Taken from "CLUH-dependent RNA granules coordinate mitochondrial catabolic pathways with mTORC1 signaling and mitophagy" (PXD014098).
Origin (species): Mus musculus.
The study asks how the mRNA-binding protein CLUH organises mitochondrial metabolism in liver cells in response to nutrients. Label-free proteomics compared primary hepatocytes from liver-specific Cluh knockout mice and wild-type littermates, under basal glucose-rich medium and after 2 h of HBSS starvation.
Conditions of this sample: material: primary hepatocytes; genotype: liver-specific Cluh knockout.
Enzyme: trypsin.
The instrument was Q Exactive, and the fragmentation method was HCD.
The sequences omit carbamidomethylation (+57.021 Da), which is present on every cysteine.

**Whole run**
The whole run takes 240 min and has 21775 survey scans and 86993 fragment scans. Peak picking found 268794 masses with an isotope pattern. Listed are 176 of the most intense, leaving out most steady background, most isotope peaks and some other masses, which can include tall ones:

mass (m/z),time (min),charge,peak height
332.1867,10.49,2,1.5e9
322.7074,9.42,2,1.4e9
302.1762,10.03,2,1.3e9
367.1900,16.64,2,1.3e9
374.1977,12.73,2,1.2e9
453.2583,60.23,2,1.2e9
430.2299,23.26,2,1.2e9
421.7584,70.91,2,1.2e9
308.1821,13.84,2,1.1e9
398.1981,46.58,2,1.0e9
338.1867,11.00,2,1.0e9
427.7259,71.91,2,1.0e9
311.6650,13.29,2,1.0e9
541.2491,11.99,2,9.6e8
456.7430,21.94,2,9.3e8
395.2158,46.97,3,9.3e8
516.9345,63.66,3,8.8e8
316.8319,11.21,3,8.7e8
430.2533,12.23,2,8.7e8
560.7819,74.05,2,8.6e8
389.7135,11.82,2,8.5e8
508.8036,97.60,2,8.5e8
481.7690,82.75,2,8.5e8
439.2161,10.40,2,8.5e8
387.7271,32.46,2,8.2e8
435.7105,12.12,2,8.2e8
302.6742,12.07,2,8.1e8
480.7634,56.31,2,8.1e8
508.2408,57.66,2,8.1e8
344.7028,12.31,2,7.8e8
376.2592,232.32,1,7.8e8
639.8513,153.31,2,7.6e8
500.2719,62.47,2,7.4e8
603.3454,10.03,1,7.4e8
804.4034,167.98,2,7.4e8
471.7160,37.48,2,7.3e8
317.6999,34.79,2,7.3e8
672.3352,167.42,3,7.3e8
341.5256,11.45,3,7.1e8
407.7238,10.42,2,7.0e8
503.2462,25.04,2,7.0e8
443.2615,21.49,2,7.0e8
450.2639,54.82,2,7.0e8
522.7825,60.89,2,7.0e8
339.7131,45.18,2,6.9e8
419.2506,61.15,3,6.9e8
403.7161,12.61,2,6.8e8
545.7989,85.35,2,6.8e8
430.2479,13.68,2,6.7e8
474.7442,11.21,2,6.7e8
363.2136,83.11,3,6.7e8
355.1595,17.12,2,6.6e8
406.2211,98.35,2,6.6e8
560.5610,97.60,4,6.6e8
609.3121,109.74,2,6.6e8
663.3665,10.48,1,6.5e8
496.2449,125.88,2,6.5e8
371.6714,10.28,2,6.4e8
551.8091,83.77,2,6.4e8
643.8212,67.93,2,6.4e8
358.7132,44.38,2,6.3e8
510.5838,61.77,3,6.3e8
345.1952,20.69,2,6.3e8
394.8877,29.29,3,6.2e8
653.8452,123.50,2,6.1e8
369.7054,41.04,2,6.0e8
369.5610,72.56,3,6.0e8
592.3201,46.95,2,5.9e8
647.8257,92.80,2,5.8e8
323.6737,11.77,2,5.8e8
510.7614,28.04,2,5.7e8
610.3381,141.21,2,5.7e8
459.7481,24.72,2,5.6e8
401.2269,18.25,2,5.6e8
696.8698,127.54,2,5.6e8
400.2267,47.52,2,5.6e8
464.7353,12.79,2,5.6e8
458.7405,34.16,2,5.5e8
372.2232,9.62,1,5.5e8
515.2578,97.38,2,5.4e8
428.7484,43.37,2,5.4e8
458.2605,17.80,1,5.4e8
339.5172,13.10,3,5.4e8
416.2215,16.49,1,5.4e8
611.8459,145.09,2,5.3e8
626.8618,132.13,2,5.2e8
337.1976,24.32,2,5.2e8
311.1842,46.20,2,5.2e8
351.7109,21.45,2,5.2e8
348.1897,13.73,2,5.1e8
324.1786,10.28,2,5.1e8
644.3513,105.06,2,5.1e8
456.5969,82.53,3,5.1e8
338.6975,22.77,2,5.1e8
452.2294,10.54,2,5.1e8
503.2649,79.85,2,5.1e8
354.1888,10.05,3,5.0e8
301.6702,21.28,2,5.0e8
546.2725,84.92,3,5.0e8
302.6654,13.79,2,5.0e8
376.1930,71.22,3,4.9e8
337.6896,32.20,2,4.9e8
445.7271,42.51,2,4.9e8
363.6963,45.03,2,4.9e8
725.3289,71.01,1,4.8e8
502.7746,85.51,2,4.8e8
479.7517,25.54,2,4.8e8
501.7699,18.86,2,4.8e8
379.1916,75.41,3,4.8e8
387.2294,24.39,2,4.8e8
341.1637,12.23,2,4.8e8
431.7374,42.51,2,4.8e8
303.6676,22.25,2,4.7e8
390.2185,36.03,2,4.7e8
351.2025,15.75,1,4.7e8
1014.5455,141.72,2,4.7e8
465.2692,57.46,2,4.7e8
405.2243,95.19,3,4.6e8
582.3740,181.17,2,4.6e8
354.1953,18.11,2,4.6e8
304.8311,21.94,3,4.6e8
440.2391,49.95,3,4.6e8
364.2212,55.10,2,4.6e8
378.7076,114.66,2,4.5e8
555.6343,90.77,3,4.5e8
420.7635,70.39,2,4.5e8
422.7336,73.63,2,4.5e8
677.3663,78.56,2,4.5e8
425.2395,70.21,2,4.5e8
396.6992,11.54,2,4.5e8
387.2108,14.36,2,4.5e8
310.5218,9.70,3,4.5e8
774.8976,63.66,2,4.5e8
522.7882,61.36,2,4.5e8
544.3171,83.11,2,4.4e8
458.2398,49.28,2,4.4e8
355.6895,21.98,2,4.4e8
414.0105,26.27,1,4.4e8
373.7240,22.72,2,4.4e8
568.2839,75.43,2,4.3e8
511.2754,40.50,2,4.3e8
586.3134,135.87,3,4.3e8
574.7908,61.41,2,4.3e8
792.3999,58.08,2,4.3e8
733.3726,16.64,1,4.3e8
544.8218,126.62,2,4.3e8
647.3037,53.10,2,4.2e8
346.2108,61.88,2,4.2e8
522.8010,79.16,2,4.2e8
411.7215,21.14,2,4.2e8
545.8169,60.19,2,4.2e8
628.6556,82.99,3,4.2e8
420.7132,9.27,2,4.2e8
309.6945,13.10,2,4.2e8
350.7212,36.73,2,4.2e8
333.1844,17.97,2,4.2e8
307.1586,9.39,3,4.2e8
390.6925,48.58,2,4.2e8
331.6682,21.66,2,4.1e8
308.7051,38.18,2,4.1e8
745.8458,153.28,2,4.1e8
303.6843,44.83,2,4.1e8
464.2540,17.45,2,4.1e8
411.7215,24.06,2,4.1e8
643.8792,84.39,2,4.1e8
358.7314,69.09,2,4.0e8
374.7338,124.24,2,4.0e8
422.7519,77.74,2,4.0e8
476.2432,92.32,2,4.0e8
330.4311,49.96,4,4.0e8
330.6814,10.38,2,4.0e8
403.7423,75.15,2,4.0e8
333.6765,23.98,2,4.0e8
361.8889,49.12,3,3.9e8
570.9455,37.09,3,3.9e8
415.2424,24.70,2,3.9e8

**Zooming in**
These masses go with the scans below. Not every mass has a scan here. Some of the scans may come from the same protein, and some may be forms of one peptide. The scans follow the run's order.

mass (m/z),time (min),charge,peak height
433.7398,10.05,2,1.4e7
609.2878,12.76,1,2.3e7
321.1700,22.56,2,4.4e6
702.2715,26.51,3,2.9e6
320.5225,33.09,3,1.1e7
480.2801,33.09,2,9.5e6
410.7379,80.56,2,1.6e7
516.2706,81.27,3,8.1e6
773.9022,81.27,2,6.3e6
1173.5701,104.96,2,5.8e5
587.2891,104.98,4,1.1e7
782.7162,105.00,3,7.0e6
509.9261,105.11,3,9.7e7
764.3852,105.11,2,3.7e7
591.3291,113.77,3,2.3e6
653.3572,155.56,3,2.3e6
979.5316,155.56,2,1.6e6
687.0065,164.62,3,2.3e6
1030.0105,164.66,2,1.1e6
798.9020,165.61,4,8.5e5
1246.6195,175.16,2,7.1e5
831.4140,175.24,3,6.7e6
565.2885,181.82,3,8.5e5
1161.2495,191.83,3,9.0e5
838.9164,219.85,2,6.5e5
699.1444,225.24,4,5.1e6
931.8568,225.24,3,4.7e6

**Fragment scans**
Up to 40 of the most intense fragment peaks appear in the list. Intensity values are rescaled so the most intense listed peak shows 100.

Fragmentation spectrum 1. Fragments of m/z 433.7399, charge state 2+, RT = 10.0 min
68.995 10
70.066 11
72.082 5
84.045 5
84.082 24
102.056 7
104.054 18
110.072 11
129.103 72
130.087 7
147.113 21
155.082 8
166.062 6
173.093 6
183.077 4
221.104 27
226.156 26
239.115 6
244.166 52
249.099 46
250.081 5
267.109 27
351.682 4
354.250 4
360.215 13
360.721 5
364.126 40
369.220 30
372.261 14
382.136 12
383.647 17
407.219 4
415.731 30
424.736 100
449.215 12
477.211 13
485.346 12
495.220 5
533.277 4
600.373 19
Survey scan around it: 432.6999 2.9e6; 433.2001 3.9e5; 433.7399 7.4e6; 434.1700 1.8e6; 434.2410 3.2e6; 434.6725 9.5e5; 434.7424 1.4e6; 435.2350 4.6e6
Peak labels: y1 147.113; y2 244.166; y3 372.261; y4 485.346; y5 600.373; y6 2+ 369.220; b2 267.109; b3 382.136; b4 495.220; y1-H2O 129.103; y1-NH3 130.087; y2-H2O 226.156; y3-H2O 354.250; y6-H2O 2+ 360.215; b2-H2O 249.099; b3-H2O 364.126; b4-H2O 477.211; b6-H2O 2+ 351.682; a1 102.056; a2 239.115; prec-H2O 2+ 424.736; immonium P 70.066; immonium E-H2O 84.045; immonium K-NH3 84.082; immonium H 110.072
Assignment: EHDLKPK
Confidence: very high
Protein: Large ribosomal subunit protein mL52 (Mrpl52, Q9D0Y8)

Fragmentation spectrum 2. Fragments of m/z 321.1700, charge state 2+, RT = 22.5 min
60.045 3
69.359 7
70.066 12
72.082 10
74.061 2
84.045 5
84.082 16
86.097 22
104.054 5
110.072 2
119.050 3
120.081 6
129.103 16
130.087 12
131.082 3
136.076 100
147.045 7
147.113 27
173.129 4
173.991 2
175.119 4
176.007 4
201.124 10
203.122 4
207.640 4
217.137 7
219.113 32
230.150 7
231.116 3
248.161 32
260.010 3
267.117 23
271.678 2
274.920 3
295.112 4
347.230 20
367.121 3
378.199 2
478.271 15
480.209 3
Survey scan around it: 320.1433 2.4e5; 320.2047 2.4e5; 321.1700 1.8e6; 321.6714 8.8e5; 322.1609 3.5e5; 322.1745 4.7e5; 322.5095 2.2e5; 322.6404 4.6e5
Peak labels: none
Assignment: unidentified

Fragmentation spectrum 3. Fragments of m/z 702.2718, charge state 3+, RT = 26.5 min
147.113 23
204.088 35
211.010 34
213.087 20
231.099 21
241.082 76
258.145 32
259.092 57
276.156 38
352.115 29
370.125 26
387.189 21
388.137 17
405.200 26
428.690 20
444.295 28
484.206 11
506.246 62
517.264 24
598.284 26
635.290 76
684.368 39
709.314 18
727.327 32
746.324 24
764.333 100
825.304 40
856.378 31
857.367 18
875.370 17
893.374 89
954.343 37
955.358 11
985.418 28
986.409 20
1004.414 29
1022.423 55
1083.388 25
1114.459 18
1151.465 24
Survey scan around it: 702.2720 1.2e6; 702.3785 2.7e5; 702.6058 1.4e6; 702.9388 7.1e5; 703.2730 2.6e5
Peak labels: none
Assignment: unknown

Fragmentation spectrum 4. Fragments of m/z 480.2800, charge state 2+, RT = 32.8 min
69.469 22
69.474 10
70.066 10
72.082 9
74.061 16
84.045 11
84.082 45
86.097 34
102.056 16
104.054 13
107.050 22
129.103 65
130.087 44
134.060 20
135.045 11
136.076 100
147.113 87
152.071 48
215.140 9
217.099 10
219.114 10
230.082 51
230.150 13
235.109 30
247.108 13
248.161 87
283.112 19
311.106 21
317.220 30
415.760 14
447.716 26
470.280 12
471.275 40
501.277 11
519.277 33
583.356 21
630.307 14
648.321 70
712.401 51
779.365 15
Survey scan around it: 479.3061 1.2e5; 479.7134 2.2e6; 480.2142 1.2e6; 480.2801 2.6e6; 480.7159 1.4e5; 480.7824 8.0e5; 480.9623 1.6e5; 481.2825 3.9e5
Peak labels: y1 147.113; y2 248.161; y7 2+ 415.760; b5 583.356; b6 712.401; y1-H2O 129.103; y1-NH3 130.087; y2-H2O 230.150; a1 102.056; prec-H2O 2+ 471.275; immonium T 74.061; immonium E-H2O 84.045; immonium K-NH3 84.082; immonium L/I 86.097
Assignment: ERALLETK
Confidence: very high
Protein: Translocation protein SEC63 homolog (Sec63, Q8VHE0)

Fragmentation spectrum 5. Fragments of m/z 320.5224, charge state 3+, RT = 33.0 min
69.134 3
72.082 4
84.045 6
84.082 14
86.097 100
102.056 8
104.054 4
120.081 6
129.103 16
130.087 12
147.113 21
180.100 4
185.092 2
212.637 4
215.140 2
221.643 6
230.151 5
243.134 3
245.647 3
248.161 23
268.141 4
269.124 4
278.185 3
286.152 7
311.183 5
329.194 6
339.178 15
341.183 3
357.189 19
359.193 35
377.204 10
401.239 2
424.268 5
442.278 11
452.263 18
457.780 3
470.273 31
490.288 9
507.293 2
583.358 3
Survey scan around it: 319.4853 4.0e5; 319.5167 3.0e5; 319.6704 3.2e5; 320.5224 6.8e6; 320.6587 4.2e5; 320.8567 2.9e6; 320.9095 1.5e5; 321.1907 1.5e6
Same neutral mass as scan 4, in a different charge state and at about the same time. Recurring here: scan 4's b5, y1 and y2.
Peak labels: y1 147.113; y2 248.161; y3 377.204; y4 490.288; y4 2+ 245.647; b2 286.152; b3 357.189; b4 470.273; b5 583.358; y1-H2O 129.103; y1-NH3 130.087; y2-H2O 230.151; y3-H2O 359.193; y3-H2O 2+ 180.100; b2-H2O 268.141; b2-NH3 269.124; b3-H2O 339.178; b4-H2O 452.263; a1 102.056; a3 329.194; a4 442.278; internal-LE-CO 215.140; internal-LE 243.134; immonium E-H2O 84.045; immonium K-NH3 84.082; immonium L/I 86.097
Assignment: ERALLETK
Confidence: very high
Protein: Translocation protein SEC63 homolog (Sec63, Q8VHE0)

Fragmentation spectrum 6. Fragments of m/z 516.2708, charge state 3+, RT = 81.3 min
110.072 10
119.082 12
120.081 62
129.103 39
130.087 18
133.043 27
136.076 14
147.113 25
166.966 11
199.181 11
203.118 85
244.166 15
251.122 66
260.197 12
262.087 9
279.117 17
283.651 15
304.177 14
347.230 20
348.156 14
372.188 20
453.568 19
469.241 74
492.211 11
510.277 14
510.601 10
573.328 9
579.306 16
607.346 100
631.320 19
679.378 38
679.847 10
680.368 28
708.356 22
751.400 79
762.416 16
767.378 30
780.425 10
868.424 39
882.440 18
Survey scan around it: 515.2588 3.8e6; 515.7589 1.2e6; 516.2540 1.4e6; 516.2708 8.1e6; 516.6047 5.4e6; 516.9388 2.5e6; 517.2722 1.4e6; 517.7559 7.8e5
Peak labels: y1 147.113; y2 260.197; y3 347.230; y5 607.346; y5 2+ 304.177; y6 767.378; y7 868.424; b3 372.188; b4 469.241; b5 2+ 283.651; b6 679.378; b7 780.425; y1-H2O 129.103; y1-NH3 130.087; y10-H2O 2+ 579.306; b7-H2O 762.416; internal-TC 262.087; internal-PYS 348.156; immonium C(cam) 133.043; immonium Y 136.076
Assignment: KNEPPLTCPYSLK
Confidence: very high
Protein: Translocation protein SEC63 homolog (Sec63, Q8VHE0)

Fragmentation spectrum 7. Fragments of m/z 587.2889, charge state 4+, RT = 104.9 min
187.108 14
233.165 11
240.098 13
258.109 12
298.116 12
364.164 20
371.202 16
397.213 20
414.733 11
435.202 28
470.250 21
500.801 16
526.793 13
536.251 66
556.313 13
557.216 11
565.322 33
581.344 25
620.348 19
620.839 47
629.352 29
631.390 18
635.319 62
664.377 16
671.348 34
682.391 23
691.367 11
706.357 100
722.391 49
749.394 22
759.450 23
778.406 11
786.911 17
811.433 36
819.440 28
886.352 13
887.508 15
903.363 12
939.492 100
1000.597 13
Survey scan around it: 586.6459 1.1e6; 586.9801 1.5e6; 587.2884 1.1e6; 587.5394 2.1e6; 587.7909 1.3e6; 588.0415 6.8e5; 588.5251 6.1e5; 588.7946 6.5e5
Peak labels: y5 631.390; y6 759.450; y7 887.508; y8 1000.597; y8 2+ 500.801; y9 2+ 565.322; y10 2+ 629.352; y11 2+ 722.391; y12 2+ 786.911; y9-H2O 2+ 556.313; y10-H2O 2+ 620.348; y10-NH3 2+ 620.839; y12-NH3 2+ 778.406; b5-NH3 557.216; b8-NH3 886.352
Assignment: QSKDDEAEWQELQQSIQRK
Confidence: high
Protein: Translocation protein SEC63 homolog (Sec63, Q8VHE0)
Apparently also in the isolation window: DVRPITEQIAVTAGCK, charge 3, m/z 586.65; its peaks: y3 364.164; b3 371.202; y4 435.202; y5 536.251; b5 581.344; y6 635.319; b6 682.391; y7 706.357; b7 811.433; y8 819.440; b8 939.492

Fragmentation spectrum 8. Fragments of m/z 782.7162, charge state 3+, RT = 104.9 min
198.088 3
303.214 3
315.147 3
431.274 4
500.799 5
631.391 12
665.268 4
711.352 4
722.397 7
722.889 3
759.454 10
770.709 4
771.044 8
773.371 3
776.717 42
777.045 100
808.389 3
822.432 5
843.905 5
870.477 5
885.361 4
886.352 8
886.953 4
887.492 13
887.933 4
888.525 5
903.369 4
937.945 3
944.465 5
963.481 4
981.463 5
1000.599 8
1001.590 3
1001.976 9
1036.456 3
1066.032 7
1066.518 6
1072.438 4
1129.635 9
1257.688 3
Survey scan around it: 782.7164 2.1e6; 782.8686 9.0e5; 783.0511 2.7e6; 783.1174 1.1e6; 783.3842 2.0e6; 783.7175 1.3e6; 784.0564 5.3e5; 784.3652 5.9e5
Same neutral mass as scan 7, at another charge and at about the same time. The peaks in common include scan 7's y5, y6, y8, y8 2+ and y11 2+.
Peak labels: y2 303.214; y3 431.274; y5 631.391; y6 759.454; y8 1000.599; y8 2+ 500.799; y9 1129.635; y10 1257.688; y11 2+ 722.397; y13 2+ 822.432; y14 2+ 886.953; y15 2+ 944.465; y16 2+ 1001.976; y17 2+ 1066.032; b8 903.369; y7-NH3 870.477; b2-H2O 198.088; b8-H2O 885.361; b8-NH3 886.352; b9-NH3 1072.438; b11-NH3 2+ 665.268; prec-H2O 3+ 776.717; prec-NH3 3+ 777.045; internal-WQ 315.147
Assignment: QSKDDEAEWQELQQSIQRK
Confidence: very high
Protein: Translocation protein SEC63 homolog (Sec63, Q8VHE0)

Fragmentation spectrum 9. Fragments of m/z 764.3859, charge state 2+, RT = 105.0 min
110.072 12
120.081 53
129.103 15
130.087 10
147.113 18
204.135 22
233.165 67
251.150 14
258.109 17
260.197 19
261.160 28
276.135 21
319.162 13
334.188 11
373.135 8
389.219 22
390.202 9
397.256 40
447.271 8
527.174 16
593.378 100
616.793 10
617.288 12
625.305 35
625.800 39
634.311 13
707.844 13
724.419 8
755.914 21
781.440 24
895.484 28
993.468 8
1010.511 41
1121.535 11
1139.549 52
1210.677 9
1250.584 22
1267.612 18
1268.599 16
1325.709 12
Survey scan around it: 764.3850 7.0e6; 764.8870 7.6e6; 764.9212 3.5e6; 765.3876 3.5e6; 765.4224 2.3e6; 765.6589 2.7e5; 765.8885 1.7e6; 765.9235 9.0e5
Peak labels: y1 147.113; y2 260.197; y3 397.256; y5 593.378; y6 724.419; y7 781.440; y8 895.484; y9 1010.511; y10 1139.549; y11 1267.612; y11 2+ 634.311; y12 2+ 707.844; b2 261.160; b3 389.219; y1-H2O 129.103; y1-NH3 130.087; y10-H2O 1121.535; y11-H2O 2+ 625.305; y11-NH3 2+ 625.800; a2 233.165; internal-HL 251.150; internal-QE 258.109; internal-FQ 276.135; internal-PVH 334.188; internal-QED 373.135; internal-PVHL 447.271; immonium H 110.072; immonium F 120.081
Assignment: LFQEDNGMPVHLK
Confidence: very high
Protein: Cytochrome c oxidase subunit 7A2, mitochondrial (Cox7a2, P48771)

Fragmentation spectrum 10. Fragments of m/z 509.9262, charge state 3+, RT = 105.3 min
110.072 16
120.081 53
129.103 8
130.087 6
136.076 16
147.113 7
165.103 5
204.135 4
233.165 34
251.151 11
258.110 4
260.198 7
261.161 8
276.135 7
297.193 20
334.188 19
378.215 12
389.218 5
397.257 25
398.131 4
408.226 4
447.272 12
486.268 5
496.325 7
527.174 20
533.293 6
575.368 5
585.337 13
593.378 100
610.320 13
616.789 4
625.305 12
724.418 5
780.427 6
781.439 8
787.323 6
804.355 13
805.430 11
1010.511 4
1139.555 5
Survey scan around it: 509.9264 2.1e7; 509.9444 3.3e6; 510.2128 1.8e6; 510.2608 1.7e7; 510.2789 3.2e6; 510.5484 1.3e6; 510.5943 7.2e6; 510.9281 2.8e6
The same neutral mass as scan 9, in a different charge state and at about the same time. Shared peaks include scan 9's y1, y2, y3, y5, y6, y7, y9 and y10.
Peak labels: y1 147.113; y2 260.198; y3 397.257; y4 496.325; y5 593.378; y5 2+ 297.193; y6 724.418; y7 781.439; y9 1010.511; y10 1139.555; b2 261.161; b3 389.218; b7 804.355; y1-H2O 129.103; y1-NH3 130.087; y11-H2O 2+ 625.305; b7-NH3 787.323; a2 233.165; internal-HL 251.151; internal-QE 258.110; internal-FQ 276.135; internal-PVH 334.188; internal-PVHL 447.272; immonium H 110.072; immonium F 120.081
Assignment: LFQEDNGMPVHLK
Confidence: very high
Protein: Cytochrome c oxidase subunit 7A2, mitochondrial (Cox7a2, P48771)

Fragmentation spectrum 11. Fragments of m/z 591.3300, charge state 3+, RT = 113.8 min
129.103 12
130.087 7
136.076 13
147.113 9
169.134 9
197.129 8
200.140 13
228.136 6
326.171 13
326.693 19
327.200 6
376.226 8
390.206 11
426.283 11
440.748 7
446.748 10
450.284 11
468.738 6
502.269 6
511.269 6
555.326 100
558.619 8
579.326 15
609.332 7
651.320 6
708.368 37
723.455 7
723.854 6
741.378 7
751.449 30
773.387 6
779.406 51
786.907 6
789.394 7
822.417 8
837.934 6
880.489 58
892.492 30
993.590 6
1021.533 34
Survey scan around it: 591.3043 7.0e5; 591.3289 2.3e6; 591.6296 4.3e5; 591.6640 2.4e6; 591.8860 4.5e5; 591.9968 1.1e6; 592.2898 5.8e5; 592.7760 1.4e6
Peak labels: y1 147.113; y3 450.284; y4 579.326; y5 708.368; y6 779.406; y6 2+ 390.206; y7 892.492; y7 2+ 446.748; y8 1021.533; y8 2+ 511.269; y10 2+ 609.332; b4 426.283; b5 555.326; b6 2+ 326.693; b7 751.449; b7 2+ 376.226; b8 880.489; b8 2+ 440.748; y1-H2O 129.103; y1-NH3 130.087; y8-H2O 2+ 502.269; a7 723.455; internal-PV-CO 169.134; internal-PV 197.129; internal-EPV 326.171
Assignment: RVVAEPVELAQ(deam)EFRK
Confidence: very high
Protein: NADH dehydrogenase [ubiquinone] iron-sulfur protein 3, mitochondrial (Ndufs3, Q9DCT2)

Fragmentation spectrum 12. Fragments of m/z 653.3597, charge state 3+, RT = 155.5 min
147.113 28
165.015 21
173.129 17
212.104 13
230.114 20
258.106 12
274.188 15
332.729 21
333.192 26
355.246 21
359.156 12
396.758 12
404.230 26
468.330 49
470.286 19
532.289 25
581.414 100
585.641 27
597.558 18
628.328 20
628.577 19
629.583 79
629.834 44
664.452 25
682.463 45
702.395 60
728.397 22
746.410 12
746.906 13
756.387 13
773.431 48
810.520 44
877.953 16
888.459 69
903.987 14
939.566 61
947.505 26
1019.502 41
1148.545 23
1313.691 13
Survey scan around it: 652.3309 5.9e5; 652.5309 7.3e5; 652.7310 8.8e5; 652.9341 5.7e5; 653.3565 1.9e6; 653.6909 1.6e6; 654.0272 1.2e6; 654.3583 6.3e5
Peak labels: y1 147.113; y2 333.192; y3 404.230; y4 532.289; y6 702.395; y7 773.431; y8 888.459; y9 1019.502; y10 1148.545; b3 355.246; b4 468.330; b5 581.414; b6 682.463; b7 810.520; b8 939.566; b8 2+ 470.286; b12 1313.691; b6-H2O 664.452; b6-H2O 2+ 332.729; b7-H2O 2+ 396.758; internal-TQ-H2O 212.104; internal-TQ 230.114; internal-TQE 359.156
Assignment: RVVLLTQEMDAGIQAWK
Confidence: very high
Protein: Large ribosomal subunit protein mL52 (Mrpl52, Q9D0Y8)

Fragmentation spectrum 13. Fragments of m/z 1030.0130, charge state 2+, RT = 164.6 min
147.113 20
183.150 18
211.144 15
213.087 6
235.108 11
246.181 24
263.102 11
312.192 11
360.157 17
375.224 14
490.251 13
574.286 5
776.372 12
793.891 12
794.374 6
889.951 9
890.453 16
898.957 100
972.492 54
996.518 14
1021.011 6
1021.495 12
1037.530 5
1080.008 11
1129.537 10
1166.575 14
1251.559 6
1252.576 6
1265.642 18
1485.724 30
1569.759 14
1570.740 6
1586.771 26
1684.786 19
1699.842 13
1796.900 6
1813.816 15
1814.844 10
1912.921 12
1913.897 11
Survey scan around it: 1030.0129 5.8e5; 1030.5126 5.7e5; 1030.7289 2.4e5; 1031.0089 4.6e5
Peak labels: y1 147.113; y2 246.181; y3 375.224; y4 490.251; y8 1037.530; y9 1166.575; y10 1265.642; y12 1485.724; y13 1586.771; y13 2+ 793.891; y14 1699.842; y15 1796.900; y15 2+ 898.957; y16 2+ 972.492; b2 263.102; b3 360.157; b5 574.286; b7 794.374; b13 1569.759; b14 1684.786; b15 1813.816; b16 1912.921; y15-H2O 2+ 889.951; y15-NH3 2+ 890.453; b7-H2O 776.372; a2 235.108; prec-H2O 2+ 1021.011; prec-NH3 2+ 1021.495; internal-PL-CO 183.150; internal-PL 211.144; internal-PLT 312.192
Assignment: DFPLTGYVELRYDDEVK
Confidence: high
Protein: NADH dehydrogenase [ubiquinone] iron-sulfur protein 3, mitochondrial (Ndufs3, Q9DCT2)

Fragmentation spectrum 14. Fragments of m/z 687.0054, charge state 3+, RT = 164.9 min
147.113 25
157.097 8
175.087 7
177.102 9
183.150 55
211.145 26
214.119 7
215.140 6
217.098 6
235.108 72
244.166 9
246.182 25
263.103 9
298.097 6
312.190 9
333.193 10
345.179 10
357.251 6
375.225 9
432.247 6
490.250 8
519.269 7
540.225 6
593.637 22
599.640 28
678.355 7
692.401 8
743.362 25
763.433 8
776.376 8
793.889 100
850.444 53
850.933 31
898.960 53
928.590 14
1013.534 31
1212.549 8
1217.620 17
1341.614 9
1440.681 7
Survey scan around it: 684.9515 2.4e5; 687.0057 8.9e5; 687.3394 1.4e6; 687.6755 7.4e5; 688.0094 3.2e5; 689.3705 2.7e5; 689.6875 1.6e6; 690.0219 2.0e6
The same neutral mass as scan 13, in a different charge state and at about the same time. Shared peaks include that scan's b2, y1, y2, y3, y4, y13 2+ and y15 2+.
Peak labels: y1 147.113; y2 246.182; y3 375.225; y4 490.250; y8 2+ 519.269; y12 2+ 743.362; y13 2+ 793.889; y15 2+ 898.960; y15 3+ 599.640; b2 263.103; a2 235.108; internal-PL-CO 183.150; internal-PL 211.145; internal-LT 215.140; internal-PLT 312.190
Assignment: DFPLTGYVELRYDDEVK
Confidence: very high
Protein: NADH dehydrogenase [ubiquinone] iron-sulfur protein 3, mitochondrial (Ndufs3, Q9DCT2)

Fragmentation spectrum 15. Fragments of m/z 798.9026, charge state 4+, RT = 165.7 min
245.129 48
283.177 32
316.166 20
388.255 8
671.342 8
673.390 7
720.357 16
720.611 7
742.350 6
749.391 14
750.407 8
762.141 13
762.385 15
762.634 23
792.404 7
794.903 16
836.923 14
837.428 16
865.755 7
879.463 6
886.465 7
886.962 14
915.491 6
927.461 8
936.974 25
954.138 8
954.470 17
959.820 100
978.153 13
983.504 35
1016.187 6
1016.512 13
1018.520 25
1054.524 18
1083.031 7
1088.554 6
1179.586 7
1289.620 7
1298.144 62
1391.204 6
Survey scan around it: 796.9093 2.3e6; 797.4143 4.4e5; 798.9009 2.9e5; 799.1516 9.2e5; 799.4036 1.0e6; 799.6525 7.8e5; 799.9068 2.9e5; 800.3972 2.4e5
Peak labels: y3 388.255; y6 673.390; y9 1054.524; y14 2+ 836.923; y15 2+ 886.465; y16 2+ 936.974; y17 2+ 1018.520; y22 2+ 1298.144; y22 3+ 865.755; y24 3+ 927.461; y25 3+ 959.820; y26 3+ 983.504; y27 4+ 762.141; b2 245.129; b3 316.166; y22-NH3 2+ 1289.620; internal-PGK 283.177; y27 4+ M+1 762.385; y27 4+ M+2 762.634; y14 2+ M+1 837.428
Assignment: FPAPGKPGNYQYTVFLRSDSYMGLDQIK
Confidence: high
Protein: Translocation protein SEC63 homolog (Sec63, Q8VHE0)

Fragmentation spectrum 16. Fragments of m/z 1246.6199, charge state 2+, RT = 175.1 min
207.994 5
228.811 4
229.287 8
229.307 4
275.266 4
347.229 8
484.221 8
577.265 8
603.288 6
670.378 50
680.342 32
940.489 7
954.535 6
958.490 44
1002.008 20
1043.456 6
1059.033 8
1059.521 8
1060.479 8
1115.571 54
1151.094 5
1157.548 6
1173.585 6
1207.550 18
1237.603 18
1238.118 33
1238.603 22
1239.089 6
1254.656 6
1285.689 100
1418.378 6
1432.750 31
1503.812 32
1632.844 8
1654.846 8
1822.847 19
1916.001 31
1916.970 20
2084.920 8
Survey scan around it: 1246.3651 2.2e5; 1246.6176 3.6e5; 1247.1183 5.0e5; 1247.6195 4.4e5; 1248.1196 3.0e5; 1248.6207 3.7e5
Peak labels: y3 347.229; y6 670.378; y8 954.535; y11 1285.689; y12 1432.750; y13 1503.812; y14 1632.844; y16 1916.001; y16 2+ 958.490; y17 2+ 1002.008; y18 2+ 1059.033; y19 2+ 1115.571; b5 577.265; b9 1060.479; b10 1207.550; b15 1822.847; b20 2+ 1173.585; b9-NH3 1043.456; prec-H2O 2+ 1237.603; prec-NH3 2+ 1238.118; internal-PWEA 484.221
Assignment: FDLNSPWEAFPAYRQPPESLK
Confidence: very high
Protein: NADH dehydrogenase [ubiquinone] iron-sulfur protein 3, mitochondrial (Ndufs3, Q9DCT2)

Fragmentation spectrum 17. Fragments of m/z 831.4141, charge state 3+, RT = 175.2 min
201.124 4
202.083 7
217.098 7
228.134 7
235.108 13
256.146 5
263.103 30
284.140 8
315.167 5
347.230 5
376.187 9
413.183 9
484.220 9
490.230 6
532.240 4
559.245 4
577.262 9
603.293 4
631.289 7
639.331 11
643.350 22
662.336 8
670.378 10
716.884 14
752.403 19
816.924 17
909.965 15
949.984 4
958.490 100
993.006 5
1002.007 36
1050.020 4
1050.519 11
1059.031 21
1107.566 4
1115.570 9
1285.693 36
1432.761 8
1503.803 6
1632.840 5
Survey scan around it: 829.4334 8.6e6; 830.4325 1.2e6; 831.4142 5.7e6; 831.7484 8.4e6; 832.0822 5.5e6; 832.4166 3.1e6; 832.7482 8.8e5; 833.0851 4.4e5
Same neutral mass as scan 16, at another charge and at about the same time. Recurring here: that scan's y11, y12, y13, y14, y16 2+, y17 2+, y18 2+ and y19 2+.
Peak labels: y3 347.230; y6 670.378; y11 1285.693; y11 2+ 643.350; y12 1432.761; y12 2+ 716.884; y13 1503.803; y13 2+ 752.403; y14 1632.840; y14 2+ 816.924; y15 2+ 909.965; y16 2+ 958.490; y17 2+ 1002.007; y18 2+ 1059.031; y19 2+ 1115.570; b2 263.103; b3 376.187; b4 490.230; b5 577.262; y16-NH3 2+ 949.984; y17-H2O 2+ 993.006; y18-H2O 2+ 1050.020; y18-NH3 2+ 1050.519; a2 235.108; internal-SL 201.124; internal-NS 202.083; internal-LN 228.134; internal-PW-CO 256.146; internal-PW 284.140; internal-LNS 315.167; internal-PWE 413.183; internal-PWEA 484.220; internal-PWEAF 631.289
Assignment: FDLNSPWEAFPAYRQPPESLK
Confidence: very high
Protein: NADH dehydrogenase [ubiquinone] iron-sulfur protein 3, mitochondrial (Ndufs3, Q9DCT2)

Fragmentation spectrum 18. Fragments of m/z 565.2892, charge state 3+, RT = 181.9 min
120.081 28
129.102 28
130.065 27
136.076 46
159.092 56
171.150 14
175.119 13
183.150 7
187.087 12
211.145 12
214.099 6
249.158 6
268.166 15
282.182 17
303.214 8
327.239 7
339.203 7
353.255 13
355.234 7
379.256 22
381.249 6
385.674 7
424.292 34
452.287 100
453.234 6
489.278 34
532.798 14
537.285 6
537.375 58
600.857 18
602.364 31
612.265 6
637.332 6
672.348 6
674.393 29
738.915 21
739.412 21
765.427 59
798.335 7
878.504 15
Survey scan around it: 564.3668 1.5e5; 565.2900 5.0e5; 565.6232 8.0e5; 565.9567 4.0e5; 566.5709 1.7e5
Peak labels: y2 303.214; y4 489.278; y5 602.364; y6 765.427; y7 878.504; y8 2+ 532.798; y1-H2O 129.102; b5-H2O 798.335; immonium Y 136.076; immonium W 159.092
Assignment: QEWWWLYIADRK
Confidence: very high
Protein: Translocation protein SEC63 homolog (Sec63, Q8VHE0)

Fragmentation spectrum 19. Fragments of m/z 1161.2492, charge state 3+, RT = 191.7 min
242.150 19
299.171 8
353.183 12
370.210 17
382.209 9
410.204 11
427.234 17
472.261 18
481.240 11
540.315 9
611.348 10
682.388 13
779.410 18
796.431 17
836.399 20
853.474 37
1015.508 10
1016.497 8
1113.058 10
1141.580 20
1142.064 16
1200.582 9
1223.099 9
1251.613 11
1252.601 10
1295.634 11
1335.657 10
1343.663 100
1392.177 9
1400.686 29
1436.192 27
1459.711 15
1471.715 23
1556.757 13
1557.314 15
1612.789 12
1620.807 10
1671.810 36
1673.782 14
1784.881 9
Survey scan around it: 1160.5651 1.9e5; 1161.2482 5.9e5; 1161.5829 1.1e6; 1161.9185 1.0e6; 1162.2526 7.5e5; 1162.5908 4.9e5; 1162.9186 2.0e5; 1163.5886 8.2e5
Peak labels: y4 472.261; y8 853.474; y13 1459.711; y15 1671.810; y15 2+ 836.399; y16 1784.881; y20 2+ 1113.058; y21 2+ 1141.580; y22 2+ 1223.099; y23 2+ 1251.613; y25 2+ 1343.663; y26 2+ 1400.686; y27 2+ 1436.192; y28 2+ 1471.715; y30 2+ 1556.757; y31 2+ 1620.807; b2 242.150; b3 370.210; b4 427.234; b5 540.315; b6 611.348; b7 682.388; b8 796.431; y26-NH3 2+ 1392.177; b3-NH3 353.183; b4-NH3 410.204; b8-NH3 779.410; internal-QGL 299.171
Assignment: LQQGLAANPSGYGPLTELPDWSFADGRPAPPMK
Confidence: very high
Protein: Large ribosomal subunit protein mL52 (Mrpl52, Q9D0Y8)

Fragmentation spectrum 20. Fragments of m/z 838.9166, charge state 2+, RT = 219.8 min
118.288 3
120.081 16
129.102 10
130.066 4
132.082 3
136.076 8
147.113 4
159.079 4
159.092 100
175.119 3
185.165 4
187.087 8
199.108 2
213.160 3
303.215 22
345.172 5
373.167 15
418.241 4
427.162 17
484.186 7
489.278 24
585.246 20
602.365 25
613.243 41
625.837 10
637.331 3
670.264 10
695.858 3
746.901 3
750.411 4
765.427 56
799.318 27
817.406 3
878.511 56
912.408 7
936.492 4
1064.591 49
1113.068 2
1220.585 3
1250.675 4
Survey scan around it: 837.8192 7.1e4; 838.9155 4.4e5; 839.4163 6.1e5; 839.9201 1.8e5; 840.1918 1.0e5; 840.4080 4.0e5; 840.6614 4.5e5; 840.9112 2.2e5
Compared with scan 18, the neutral mass is about 17.03 Da lighter. The peaks in common include scan 18's y2, y4, y5, y6 and y7.
Peak labels: y1 147.113; y2 303.215; y3 418.241; y4 489.278; y5 602.365; y6 765.427; y7 878.511; y8 1064.591; y9 1250.675; y9 2+ 625.837; b3 427.162; b4 613.243; b5 799.318; b6 912.408; y1-H2O 129.102; a4 585.246; internal-WW-CO 345.172; internal-WW 373.167; immonium Y 136.076; immonium W 159.092
Assignment: (pyro)-QEWWWLYIADRK
Confidence: very high
Protein: Translocation protein SEC63 homolog (Sec63, Q8VHE0)

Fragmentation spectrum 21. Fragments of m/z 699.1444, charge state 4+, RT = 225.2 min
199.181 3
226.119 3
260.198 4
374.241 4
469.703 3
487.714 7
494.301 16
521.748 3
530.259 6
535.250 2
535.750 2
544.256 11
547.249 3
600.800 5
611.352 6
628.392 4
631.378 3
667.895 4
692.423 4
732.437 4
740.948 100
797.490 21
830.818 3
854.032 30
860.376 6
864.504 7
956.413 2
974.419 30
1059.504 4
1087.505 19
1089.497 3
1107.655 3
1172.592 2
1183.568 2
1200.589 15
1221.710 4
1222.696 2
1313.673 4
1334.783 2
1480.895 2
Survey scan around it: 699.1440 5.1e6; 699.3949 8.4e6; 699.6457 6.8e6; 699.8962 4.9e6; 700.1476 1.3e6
Peak labels: y2 260.198; y3 374.241; y6 631.378; y11 2+ 628.392; y12 2+ 692.423; y13 1480.895; y13 2+ 740.948; y13 3+ 494.301; y14 2+ 797.490; y15 2+ 854.032; y22 3+ 830.818; y23 3+ 864.504; b5 547.249; b8 860.376; b9 974.419; b9 2+ 487.714; b10 1087.505; b10 2+ 544.256; b11 1200.589; b11 2+ 600.800; b12 1313.673; y13-NH3 2+ 732.437; b9-H2O 956.413; b10-H2O 2+ 535.250; b11-NH3 1183.568; a10 1059.504; a11 1172.592; internal-PQ 226.119; b10-H2O 2+ M+1 535.750
Assignment: DSTSRPTDNILIPQLIREIGSINLK
Confidence: very high
Protein: Translocation protein SEC63 homolog (Sec63, Q8VHE0)

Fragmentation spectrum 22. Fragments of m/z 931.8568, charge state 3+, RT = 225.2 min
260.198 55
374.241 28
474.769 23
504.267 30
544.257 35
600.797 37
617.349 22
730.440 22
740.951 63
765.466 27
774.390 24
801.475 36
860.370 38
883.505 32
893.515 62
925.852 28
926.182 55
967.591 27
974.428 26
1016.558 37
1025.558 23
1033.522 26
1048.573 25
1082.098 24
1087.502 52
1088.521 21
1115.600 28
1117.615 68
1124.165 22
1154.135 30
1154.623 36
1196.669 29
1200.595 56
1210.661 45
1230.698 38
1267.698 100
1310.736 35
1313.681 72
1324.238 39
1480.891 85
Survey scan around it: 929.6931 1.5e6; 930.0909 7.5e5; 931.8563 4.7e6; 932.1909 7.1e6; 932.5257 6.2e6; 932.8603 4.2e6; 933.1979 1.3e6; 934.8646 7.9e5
The same neutral mass as scan 21, in a different charge state and at about the same time. The peaks in common include scan 21's b10 2+, b11, b11 2+, b12, y2, y3, y13 and y13 2+.
Peak labels: y2 260.198; y3 374.241; y13 1480.891; y13 2+ 740.951; y17 2+ 967.591; y20 2+ 1124.165; y24 3+ 893.515; b8 860.370; b9 974.428; b10 1087.502; b10 2+ 544.257; b11 1200.595; b11 2+ 600.797; b12 1313.681; b18 2+ 1025.558; b19 2+ 1082.098; b21 2+ 1154.135; b22 2+ 1210.661; b23 2+ 1267.698; b24 2+ 1324.238; b18-H2O 2+ 1016.558; prec-H2O 3+ 925.852; prec-NH3 3+ 926.182
Assignment: DSTSRPTDNILIPQLIREIGSINLK
Confidence: very high
Protein: Translocation protein SEC63 homolog (Sec63, Q8VHE0)

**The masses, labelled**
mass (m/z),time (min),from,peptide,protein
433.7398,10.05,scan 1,EHDLKPK,Mrpl52
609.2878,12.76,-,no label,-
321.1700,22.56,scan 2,no label,-
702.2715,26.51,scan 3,no label,-
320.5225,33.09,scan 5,ERALLETK,Sec63
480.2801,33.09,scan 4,ERALLETK,Sec63
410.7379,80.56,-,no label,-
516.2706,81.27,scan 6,KNEPPLTCPYSLK,Sec63
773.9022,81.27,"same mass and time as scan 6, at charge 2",KNEPPLTCPYSLK,Sec63
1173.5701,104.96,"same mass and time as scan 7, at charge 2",QSKDDEAEWQELQQSIQRK,Sec63
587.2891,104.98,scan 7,QSKDDEAEWQELQQSIQRK,Sec63
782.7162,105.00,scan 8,QSKDDEAEWQELQQSIQRK,Sec63
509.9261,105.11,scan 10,LFQEDNGMPVHLK,Cox7a2
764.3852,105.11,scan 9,LFQEDNGMPVHLK,Cox7a2
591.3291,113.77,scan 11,RVVAEPVELAQ(deam)EFRK,Ndufs3
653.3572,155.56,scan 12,RVVLLTQEMDAGIQAWK,Mrpl52
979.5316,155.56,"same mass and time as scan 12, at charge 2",RVVLLTQEMDAGIQAWK,Mrpl52
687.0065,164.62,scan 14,DFPLTGYVELRYDDEVK,Ndufs3
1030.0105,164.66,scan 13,DFPLTGYVELRYDDEVK,Ndufs3
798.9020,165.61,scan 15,FPAPGKPGNYQYTVFLRSDSYMGLDQIK,Sec63
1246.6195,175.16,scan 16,FDLNSPWEAFPAYRQPPESLK,Ndufs3
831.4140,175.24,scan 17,FDLNSPWEAFPAYRQPPESLK,Ndufs3
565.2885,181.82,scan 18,QEWWWLYIADRK,Sec63
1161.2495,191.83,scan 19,LQQGLAANPSGYGPLTELPDWSFADGRPAPPMK,Mrpl52
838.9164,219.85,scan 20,(pyro)-QEWWWLYIADRK,Sec63
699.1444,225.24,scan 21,DSTSRPTDNILIPQLIREIGSINLK,Sec63
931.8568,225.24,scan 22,DSTSRPTDNILIPQLIREIGSINLK,Sec63

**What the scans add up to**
- Scans 1, 12 and 19: 3 peptides of Large ribosomal subunit protein mL52 (Mrpl52, Q9D0Y8). These scans cover residues 28-60, 75-91 and 104-110 of its 121 residues.
- Scans 4, 5, 6, 7, 8, 15, 18, 20, 21 and 22: 6 peptides of Translocation protein SEC63 homolog (Sec63, Q8VHE0). These scans cover residues 263-300, 605-631, 648-659 and 683-710 of its 760 residues.
- Scans 11, 13, 14, 16 and 17: 3 peptides of NADH dehydrogenase [ubiquinone] iron-sulfur protein 3, mitochondrial (Ndufs3, Q9DCT2). These scans cover residues 200-252 of its 263 residues.